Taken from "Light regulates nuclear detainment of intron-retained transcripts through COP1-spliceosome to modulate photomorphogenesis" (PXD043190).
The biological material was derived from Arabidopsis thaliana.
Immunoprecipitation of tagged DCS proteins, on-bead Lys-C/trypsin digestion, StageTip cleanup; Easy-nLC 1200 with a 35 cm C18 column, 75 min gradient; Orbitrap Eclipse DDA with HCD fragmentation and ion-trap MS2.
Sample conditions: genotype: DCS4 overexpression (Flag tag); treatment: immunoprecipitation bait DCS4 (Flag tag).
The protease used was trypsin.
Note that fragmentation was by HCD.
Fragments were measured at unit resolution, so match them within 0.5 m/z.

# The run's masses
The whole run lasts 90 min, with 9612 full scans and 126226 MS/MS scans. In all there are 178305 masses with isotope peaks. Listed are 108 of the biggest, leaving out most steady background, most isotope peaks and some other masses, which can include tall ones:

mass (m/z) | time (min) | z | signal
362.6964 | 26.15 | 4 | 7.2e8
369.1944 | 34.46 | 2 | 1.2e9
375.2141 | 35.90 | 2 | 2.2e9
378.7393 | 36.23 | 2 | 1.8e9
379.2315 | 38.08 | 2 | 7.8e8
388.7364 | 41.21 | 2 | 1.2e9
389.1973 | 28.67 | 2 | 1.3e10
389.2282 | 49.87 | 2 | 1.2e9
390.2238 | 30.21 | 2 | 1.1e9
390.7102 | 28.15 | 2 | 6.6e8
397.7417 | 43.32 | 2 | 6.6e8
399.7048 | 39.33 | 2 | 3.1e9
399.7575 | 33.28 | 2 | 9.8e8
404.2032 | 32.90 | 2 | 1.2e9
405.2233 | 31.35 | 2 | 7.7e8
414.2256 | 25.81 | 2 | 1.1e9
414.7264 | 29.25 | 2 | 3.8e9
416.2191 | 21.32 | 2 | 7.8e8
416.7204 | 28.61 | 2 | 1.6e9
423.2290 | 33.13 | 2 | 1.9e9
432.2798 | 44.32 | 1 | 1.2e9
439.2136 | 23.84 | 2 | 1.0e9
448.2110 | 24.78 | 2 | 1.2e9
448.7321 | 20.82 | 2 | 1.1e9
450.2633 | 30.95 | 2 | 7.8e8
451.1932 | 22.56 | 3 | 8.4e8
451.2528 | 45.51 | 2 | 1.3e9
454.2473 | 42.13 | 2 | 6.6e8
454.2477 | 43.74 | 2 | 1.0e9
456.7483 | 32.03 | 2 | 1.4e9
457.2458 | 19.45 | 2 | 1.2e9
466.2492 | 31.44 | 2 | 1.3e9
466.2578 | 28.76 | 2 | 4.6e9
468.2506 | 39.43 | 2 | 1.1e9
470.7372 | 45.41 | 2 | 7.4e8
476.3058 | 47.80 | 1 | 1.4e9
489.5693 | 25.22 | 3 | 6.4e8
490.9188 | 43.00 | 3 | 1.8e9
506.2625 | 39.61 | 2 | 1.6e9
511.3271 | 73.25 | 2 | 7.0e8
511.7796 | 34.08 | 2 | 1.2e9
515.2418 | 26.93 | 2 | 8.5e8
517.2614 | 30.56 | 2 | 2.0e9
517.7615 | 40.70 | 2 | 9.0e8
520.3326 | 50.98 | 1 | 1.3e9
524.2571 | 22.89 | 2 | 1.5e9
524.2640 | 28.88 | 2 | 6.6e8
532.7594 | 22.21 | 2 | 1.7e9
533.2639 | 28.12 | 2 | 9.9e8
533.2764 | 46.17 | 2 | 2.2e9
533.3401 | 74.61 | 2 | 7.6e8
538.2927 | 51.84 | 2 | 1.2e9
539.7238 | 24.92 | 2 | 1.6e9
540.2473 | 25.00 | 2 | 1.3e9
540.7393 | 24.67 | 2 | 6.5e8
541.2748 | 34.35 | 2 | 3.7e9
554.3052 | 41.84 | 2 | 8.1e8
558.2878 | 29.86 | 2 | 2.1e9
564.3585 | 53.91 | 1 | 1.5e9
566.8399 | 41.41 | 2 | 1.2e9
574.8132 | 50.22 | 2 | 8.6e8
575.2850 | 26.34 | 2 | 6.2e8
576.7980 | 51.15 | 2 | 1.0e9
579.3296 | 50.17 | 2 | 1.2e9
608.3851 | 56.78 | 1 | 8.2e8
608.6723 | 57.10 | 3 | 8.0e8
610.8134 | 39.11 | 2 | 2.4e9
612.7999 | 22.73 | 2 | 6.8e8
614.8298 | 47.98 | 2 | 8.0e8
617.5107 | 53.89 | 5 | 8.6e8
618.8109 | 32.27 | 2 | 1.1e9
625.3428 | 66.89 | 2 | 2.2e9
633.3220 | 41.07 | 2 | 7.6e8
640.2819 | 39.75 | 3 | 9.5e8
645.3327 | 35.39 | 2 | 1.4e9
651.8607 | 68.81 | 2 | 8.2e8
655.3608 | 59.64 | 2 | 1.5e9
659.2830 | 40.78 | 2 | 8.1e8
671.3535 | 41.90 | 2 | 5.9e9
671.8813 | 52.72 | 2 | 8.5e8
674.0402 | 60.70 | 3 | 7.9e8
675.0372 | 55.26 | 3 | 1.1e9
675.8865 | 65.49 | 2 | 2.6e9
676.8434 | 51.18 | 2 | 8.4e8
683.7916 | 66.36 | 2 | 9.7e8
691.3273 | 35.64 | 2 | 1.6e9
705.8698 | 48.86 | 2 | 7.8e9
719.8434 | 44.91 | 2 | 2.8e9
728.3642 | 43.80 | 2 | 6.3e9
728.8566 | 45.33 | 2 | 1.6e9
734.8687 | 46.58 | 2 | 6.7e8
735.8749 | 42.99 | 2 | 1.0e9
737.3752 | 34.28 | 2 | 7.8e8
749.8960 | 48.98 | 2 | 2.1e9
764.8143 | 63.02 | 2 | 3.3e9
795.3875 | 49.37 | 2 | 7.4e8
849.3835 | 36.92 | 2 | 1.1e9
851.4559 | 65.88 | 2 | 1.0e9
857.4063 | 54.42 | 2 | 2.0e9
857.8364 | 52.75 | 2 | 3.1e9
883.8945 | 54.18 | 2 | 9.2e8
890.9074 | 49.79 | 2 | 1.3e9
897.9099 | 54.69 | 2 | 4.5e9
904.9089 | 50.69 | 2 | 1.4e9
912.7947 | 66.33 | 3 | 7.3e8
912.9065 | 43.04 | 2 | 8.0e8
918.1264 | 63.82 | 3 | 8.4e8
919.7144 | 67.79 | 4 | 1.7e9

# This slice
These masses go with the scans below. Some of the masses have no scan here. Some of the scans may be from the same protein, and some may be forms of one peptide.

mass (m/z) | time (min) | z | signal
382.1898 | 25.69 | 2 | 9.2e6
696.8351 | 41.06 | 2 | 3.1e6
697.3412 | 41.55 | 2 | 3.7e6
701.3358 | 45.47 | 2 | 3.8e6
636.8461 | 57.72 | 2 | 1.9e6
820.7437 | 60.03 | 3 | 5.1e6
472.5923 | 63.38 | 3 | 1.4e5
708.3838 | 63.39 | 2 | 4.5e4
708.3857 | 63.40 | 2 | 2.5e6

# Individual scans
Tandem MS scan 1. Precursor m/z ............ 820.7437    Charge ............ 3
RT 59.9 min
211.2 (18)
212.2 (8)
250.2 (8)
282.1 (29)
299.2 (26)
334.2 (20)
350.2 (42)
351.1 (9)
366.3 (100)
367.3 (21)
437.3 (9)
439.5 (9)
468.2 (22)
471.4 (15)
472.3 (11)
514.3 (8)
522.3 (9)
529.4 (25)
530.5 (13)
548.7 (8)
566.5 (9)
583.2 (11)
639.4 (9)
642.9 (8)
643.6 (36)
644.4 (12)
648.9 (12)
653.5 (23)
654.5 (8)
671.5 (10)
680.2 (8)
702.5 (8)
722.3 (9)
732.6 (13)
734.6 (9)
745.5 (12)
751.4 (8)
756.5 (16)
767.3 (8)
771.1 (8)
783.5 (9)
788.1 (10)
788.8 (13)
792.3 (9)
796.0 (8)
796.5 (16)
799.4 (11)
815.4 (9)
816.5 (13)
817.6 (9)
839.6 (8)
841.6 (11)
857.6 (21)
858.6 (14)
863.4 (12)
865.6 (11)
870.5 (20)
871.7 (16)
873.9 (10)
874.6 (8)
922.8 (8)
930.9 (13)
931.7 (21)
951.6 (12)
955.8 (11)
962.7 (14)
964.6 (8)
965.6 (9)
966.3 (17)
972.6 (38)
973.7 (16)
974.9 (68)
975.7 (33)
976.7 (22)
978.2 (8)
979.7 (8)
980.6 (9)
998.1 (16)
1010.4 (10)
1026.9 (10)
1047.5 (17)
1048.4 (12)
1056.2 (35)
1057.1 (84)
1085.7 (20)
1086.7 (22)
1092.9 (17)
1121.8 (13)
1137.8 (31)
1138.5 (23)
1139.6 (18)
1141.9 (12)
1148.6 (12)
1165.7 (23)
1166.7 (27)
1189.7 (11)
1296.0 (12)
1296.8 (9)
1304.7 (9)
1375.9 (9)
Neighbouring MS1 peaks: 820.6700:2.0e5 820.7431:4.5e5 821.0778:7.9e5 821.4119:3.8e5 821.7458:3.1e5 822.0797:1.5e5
Explained peaks: {"366.3": "y3 +PIH", "529.4": "y4 +Y", "643.6": "y5 +N", "756.5": "y6 +I", "857.6": "y7 +T", "972.6": "y8 +D", "1085.7": "y9 +L", "974.9": "y17^2", "1056.2": "y18^2 +Y", "1137.8": "y19^2 +Y", "350.2": "b3 +GEY", "870.5": "b7", "1165.7": "b10 +PPT", "351.1": "b3 isotope", "367.3": "y3 isotope", "644.4": "y5 isotope", "858.6": "y7 isotope", "973.7": "y8 isotope"}
Best hit: GEYYSNRPPTPLLDTINYPIH (0.99)

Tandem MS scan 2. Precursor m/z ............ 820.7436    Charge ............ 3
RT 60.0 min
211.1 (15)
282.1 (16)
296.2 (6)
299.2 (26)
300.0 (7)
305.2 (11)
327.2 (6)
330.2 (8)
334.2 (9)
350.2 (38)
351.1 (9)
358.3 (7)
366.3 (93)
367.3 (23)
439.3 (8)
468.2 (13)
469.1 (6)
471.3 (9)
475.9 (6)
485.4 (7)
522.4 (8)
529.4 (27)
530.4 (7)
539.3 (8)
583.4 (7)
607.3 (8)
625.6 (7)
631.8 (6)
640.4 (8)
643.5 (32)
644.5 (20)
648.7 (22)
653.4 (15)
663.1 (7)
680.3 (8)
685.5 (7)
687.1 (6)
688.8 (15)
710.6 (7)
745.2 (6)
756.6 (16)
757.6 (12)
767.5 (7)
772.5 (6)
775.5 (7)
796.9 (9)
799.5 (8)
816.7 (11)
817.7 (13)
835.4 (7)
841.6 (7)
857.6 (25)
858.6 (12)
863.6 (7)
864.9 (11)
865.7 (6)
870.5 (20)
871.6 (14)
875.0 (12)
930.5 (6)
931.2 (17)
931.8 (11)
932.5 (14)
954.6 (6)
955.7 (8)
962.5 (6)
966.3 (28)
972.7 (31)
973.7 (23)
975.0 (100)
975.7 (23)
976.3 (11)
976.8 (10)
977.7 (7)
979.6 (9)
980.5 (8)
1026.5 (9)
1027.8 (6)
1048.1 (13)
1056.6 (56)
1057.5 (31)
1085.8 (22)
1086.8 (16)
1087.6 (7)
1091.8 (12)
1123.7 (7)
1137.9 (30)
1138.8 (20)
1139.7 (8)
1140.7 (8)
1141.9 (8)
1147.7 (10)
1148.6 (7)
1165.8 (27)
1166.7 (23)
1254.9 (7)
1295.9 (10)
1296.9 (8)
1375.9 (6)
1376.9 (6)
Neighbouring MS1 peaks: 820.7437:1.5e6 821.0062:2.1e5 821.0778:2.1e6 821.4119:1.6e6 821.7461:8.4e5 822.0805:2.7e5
Same precursor as scan 1 and at about the same time. The peaks in common include that scan's y4, y5, y6, y7, y8, y9, y17^2 and y19^2.
Explained peaks: {"366.3": "y3 +PIH", "529.4": "y4 +Y", "643.5": "y5 +N", "756.6": "y6 +I", "857.6": "y7 +T", "972.7": "y8 +D", "1085.8": "y9 +L", "1295.9": "y11 +PL", "648.7": "y11^2", "931.2": "y16^2", "975.0": "y17^2 +S", "1137.9": "y19^2 +YY", "350.2": "b3 +GEY", "870.5": "b7", "1165.8": "b10 +PPT", "1375.9": "b12 +PL", "745.2": "b13^2 +L", "1048.1": "b18^2", "954.6": "y8-H2O", "1147.7": "b10-H2O", "485.4": "a4", "351.1": "b3 isotope", "367.3": "y3 isotope", "530.4": "y4 isotope", "858.6": "y7 isotope", "871.6": "b7 isotope", "973.7": "y8 isotope", "1086.8": "y9 isotope", "1166.7": "b10 isotope", "1296.9": "y11 isotope", "1376.9": "b12 isotope"}
Best hit: GEYYSNRPPTPLLDTINYPIH (0.99)

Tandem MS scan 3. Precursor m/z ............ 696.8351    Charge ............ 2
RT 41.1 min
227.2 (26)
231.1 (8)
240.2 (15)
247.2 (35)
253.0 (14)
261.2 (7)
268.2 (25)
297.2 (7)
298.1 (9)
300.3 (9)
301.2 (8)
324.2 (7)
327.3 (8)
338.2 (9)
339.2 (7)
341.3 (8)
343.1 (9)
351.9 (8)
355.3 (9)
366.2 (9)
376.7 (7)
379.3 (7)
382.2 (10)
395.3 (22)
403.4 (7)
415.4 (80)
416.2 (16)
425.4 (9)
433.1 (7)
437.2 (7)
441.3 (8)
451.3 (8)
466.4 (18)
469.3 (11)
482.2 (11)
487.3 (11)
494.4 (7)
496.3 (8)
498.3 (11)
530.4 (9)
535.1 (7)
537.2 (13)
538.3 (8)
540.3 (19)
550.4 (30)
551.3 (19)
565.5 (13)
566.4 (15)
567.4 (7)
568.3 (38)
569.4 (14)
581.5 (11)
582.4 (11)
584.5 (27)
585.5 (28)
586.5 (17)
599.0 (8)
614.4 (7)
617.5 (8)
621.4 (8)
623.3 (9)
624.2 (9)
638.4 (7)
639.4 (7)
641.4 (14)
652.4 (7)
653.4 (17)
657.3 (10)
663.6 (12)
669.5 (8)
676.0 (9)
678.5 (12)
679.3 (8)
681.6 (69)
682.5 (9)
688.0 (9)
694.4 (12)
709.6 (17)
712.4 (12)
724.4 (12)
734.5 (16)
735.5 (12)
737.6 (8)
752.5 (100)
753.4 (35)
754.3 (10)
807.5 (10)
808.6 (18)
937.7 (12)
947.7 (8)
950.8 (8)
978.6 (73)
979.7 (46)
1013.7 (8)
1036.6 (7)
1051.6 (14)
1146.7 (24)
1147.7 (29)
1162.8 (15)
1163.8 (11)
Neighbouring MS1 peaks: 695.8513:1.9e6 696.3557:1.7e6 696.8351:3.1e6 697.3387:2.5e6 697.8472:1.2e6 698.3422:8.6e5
Explained peaks: {"247.2": "y2 +VE", "415.4": "y4 +PA", "641.4": "y6 +PE", "712.4": "y7 +A", "382.2": "b3 +HDE", "469.3": "b4 +S", "568.3": "b5 +V", "681.6": "b6 +I", "752.5": "b7 +A", "978.6": "b9 +PE", "1146.7": "b11 +PA", "300.3": "y3-H2O", "694.4": "y7-H2O", "807.5": "y8-H2O", "451.3": "b4-H2O", "550.4": "b5-H2O", "734.5": "b7-H2O", "441.3": "a4", "540.3": "a5", "688.0": "parent-H2O^2", "416.2": "y4 isotope", "569.4": "b5 isotope", "682.5": "b6 isotope", "753.4": "b7 isotope", "979.7": "b9 isotope"}
Best hit: HDESVIAPEPAVE (0.99)

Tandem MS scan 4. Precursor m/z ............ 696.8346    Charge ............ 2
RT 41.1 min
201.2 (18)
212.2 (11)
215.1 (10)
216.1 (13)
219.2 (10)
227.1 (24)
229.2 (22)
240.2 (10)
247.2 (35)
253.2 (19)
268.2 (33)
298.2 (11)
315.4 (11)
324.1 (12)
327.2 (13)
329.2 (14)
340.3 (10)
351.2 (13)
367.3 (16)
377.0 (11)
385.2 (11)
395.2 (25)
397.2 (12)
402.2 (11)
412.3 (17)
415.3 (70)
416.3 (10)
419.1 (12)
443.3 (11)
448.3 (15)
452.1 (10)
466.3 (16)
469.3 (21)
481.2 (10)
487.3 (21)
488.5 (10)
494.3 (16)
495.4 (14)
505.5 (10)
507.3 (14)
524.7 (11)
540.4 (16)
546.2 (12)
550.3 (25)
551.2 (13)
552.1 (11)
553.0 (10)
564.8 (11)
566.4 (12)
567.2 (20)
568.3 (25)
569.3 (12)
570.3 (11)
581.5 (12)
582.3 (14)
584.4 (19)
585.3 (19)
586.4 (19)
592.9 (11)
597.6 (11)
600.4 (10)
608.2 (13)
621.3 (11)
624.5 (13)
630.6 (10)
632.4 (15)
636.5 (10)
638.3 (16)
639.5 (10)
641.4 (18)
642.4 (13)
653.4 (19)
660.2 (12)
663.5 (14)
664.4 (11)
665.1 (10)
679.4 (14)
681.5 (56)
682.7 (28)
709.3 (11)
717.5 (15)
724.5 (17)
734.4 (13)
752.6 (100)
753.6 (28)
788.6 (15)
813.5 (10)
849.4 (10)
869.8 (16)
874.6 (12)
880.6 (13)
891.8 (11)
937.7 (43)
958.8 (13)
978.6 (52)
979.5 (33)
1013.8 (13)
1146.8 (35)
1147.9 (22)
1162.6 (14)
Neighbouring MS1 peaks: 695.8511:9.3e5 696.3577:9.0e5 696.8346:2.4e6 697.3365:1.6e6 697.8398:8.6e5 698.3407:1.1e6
Same precursor as scan 3 and at about the same time. The peaks in common include that scan's b5, b6, b7, b9, b11, y2, y4 and y6.
Explained peaks: {"247.2": "y2 +VE", "415.3": "y4 +PA", "641.4": "y6 +PE", "253.2": "b2 +HD", "469.3": "b4 +ES", "568.3": "b5 +V", "681.5": "b6 +I", "752.6": "b7 +A", "978.6": "b9 +PE", "1146.8": "b11 +PA", "550.3": "b5-H2O", "734.4": "b7-H2O", "540.4": "a5", "416.3": "y4 isotope", "569.3": "b5 isotope", "753.6": "b7 isotope", "979.5": "b9 isotope", "1147.9": "b11 isotope"}
Best hit: HDESVIAPEPAVE (0.99)

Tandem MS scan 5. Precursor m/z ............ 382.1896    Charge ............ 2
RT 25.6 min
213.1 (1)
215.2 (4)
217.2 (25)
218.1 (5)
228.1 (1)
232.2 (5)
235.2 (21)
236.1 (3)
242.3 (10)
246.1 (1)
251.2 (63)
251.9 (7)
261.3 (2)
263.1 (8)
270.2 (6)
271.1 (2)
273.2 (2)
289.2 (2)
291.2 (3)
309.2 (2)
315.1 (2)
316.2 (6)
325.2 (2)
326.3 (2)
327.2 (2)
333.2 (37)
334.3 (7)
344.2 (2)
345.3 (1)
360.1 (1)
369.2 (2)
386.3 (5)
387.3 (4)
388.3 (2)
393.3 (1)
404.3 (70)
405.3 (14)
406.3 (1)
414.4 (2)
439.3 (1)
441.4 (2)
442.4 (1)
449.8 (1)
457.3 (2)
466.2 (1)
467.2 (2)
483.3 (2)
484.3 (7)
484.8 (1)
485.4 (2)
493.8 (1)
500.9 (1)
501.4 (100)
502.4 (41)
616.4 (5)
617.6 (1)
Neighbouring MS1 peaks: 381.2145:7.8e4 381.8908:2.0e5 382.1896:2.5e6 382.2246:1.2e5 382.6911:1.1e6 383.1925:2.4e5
Explained peaks: {"232.2": "y2 +GR", "333.2": "y3 +T", "404.3": "y4 +A", "501.4": "y5 +P", "251.2": "y5^2", "616.4": "y6 +D", "263.1": "b2 +FD", "215.2": "y2-NH3", "316.2": "y3-NH3", "386.3": "y4-H2O", "483.3": "y5-H2O", "484.3": "y5-NH3", "242.3": "y5-H2O^2", "235.2": "a2", "405.3": "y4 isotope", "502.4": "y5 isotope"}
Best hit: FDPATGR (0.95)

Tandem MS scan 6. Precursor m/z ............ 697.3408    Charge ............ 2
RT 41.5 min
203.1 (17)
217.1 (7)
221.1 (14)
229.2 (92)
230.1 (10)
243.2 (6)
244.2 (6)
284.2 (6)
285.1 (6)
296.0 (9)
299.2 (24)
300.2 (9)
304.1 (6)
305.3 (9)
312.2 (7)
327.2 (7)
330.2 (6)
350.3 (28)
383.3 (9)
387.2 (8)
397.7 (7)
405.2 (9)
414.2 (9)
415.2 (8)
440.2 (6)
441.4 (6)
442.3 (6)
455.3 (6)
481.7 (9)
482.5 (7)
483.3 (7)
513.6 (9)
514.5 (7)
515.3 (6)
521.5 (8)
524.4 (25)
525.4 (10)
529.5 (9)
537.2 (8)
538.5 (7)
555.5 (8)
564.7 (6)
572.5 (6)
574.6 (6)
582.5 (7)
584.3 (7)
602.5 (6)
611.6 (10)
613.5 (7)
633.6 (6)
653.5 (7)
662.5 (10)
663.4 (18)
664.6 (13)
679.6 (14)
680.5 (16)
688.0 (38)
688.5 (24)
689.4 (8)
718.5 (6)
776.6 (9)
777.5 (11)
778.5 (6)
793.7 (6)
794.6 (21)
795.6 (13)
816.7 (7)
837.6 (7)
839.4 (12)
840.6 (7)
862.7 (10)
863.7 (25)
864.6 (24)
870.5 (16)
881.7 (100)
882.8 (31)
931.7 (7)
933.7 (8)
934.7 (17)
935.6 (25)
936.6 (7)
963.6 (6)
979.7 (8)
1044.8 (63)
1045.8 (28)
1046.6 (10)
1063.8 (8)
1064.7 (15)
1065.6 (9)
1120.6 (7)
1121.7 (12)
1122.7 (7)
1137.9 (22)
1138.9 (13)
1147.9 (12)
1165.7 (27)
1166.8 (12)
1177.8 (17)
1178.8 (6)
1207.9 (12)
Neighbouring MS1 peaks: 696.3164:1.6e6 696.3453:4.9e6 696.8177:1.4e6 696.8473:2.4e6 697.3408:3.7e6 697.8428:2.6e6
Compared with scan 2, this peptide measures about 1066.54 Da lighter. Recurring here: that scan's b3, b7 and b10. Moved by the same mass: scan 2's y11 to 229.2 (y2 here).
Explained peaks: {"229.2": "y2 +PL", "524.4": "y5 +PPT", "680.5": "y6 +R", "794.6": "y7 +N", "881.7": "y8 +S", "1044.8": "y9 +Y", "1207.9": "y10 +Y", "350.3": "b3 +GEY", "870.5": "b7", "1064.7": "b9 +PP", "1165.7": "b10 +T", "776.6": "y7-H2O", "777.5": "y7-NH3", "863.7": "y8-H2O", "582.5": "b5-H2O", "572.5": "a5", "688.0": "parent-H2O^2", "525.4": "y5 isotope", "778.5": "y7-NH3 isotope", "795.6": "y7 isotope", "882.8": "y8 isotope", "1045.8": "y9 isotope", "1065.6": "b9 isotope", "1166.8": "b10 isotope"}
Best hit: GEYYSNRPPTPL (0.99)

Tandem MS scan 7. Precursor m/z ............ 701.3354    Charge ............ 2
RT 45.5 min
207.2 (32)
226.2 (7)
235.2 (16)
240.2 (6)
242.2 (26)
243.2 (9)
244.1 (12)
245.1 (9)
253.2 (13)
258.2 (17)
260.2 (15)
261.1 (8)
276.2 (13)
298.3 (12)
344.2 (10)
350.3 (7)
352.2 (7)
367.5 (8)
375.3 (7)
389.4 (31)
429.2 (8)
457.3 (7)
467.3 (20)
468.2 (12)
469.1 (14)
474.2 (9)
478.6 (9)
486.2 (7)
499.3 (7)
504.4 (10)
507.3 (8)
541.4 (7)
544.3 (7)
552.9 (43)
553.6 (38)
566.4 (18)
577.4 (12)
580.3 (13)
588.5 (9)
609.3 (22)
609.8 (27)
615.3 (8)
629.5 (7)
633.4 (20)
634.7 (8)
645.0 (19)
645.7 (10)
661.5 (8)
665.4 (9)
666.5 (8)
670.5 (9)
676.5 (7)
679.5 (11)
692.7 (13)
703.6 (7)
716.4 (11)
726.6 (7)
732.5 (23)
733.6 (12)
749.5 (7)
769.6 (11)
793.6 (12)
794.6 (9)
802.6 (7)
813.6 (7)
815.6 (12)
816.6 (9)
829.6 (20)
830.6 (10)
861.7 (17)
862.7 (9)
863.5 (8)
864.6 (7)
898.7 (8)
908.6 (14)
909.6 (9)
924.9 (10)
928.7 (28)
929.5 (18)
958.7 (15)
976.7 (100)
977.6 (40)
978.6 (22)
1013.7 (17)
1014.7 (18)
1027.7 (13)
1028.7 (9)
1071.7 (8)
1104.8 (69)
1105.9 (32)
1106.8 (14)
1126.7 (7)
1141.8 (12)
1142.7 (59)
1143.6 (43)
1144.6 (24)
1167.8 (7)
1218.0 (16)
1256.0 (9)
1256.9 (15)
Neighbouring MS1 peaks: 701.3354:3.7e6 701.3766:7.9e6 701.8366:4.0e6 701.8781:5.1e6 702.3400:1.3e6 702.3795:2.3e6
Explained peaks: {"260.2": "y2 +LQ", "375.3": "y3 +D", "474.2": "y4 +V", "235.2": "b2 +AY", "350.3": "b3 +D", "577.4": "b5 +QV", "676.5": "b6 +V", "813.6": "b7 +H", "1142.7": "b10 +DVD", "242.2": "y2-H2O", "457.3": "y4-NH3", "207.2": "a2", "1143.6": "b10 isotope"}
Best hit: AYDQVVHDVDLQ (0.90)

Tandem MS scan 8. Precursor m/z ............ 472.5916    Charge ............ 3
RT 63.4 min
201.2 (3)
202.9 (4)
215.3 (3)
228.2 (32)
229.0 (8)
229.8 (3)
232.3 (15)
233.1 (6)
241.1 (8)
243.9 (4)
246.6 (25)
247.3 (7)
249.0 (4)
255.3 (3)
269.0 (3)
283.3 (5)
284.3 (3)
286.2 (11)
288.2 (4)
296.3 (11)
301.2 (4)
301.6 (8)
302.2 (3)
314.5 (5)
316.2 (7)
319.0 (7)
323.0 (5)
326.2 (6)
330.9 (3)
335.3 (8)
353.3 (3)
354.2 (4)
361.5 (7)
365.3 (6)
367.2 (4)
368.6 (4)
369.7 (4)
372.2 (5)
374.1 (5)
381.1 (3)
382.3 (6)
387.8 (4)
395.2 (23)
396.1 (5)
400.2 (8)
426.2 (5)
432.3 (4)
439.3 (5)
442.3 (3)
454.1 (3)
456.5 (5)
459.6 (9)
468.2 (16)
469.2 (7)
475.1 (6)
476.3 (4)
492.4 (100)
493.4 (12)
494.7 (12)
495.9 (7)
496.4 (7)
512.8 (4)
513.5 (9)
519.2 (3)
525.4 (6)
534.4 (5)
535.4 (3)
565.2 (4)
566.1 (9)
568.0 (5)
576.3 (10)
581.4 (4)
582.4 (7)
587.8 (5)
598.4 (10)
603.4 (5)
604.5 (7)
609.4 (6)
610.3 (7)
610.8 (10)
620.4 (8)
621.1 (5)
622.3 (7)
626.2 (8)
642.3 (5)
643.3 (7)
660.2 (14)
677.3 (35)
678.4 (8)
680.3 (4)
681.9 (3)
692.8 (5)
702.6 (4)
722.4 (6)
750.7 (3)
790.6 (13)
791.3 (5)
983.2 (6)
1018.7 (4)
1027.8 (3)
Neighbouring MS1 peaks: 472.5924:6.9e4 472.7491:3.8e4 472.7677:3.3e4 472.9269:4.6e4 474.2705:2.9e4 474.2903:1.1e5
Explained peaks: {"232.3": "y2 +GR", "395.2": "y3 +Y", "492.4": "y4 +P", "246.6": "y4^2", "620.4": "y5 +Q", "677.3": "y6 +G", "790.6": "y7 +I", "1018.7": "y9 +DL", "228.2": "b2 +LN", "513.5": "b5 +LGD", "396.1": "y3 isotope", "493.4": "y4 isotope", "678.4": "y6 isotope"}
Best hit: LNLGDLIGQPYGR (0.99)

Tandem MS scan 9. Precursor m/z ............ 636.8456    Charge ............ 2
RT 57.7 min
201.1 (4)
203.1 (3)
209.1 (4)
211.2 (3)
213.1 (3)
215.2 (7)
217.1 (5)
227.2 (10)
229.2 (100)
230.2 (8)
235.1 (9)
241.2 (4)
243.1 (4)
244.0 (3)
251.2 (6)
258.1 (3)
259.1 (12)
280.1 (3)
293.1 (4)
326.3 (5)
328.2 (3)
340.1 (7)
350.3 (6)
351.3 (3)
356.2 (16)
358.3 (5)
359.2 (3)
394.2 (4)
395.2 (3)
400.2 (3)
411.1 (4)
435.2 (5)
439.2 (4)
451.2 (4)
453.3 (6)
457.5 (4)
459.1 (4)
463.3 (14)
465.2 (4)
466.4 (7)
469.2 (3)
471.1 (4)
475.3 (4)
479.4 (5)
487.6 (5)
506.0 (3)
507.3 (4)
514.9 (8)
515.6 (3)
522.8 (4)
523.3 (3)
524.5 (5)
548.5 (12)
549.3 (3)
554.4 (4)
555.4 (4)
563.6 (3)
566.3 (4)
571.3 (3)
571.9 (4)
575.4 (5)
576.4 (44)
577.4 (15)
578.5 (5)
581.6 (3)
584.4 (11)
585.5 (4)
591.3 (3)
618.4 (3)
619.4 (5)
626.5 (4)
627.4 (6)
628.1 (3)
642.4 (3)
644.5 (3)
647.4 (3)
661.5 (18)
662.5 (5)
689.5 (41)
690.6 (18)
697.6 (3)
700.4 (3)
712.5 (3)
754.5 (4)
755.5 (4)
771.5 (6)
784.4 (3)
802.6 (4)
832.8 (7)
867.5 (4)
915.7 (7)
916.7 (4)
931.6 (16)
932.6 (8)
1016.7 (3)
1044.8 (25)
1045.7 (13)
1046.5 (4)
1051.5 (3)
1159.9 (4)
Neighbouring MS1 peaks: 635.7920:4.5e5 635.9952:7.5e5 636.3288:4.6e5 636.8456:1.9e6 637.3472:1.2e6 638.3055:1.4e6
Explained peaks: {"229.2": "y2 +PI", "358.3": "y3 +E", "584.4": "y5 +PE", "576.4": "b5", "689.5": "b6 +I", "1044.8": "b9 +PEE", "548.5": "a5", "661.5": "a6", "577.4": "b5 isotope", "585.5": "y5 isotope", "690.6": "b6 isotope", "1045.7": "b9 isotope"}
Best hit: IPEVHIPEEPI (0.95)

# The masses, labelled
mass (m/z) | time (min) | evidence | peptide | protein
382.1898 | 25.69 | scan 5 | FDPATGR | DXS
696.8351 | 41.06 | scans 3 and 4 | HDESVIAPEPAVE | RTNLB1
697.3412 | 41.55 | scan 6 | GEYYSNRPPTPL | DXS
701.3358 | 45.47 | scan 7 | AYDQVVHDVDLQ | DXS
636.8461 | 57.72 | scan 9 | IPEVHIPEEPI | RTNLB1 (or a close relative)
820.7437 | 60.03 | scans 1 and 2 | GEYYSNRPPTPLLDTINYPIH | DXS
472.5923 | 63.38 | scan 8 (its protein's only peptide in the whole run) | LNLGDLIGQPYGR | At1g60990 (rests on one peptide)
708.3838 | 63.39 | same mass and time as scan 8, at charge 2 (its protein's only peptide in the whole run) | LNLGDLIGQPYGR | At1g60990 (rests on one peptide)
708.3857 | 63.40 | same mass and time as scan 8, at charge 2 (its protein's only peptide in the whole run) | LNLGDLIGQPYGR | At1g60990 (rests on one peptide)

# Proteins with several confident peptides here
- Scans 1, 2, 5, 6 and 7: 4 peptides of 1-deoxy-D-xylulose-5-phosphate synthase, chloroplastic (DXS, Q38854). These scans cover residues 65-85, 384-390 and 479-490 of its 717 residues.
- Scans 3, 4 and 9: 2 peptides of Reticulon-like protein B1 (RTNLB1, Q9SUR3). These scans cover residues 7-19 and 154-164 of its 275 residues. 1 of the peptides could also come from a close relative.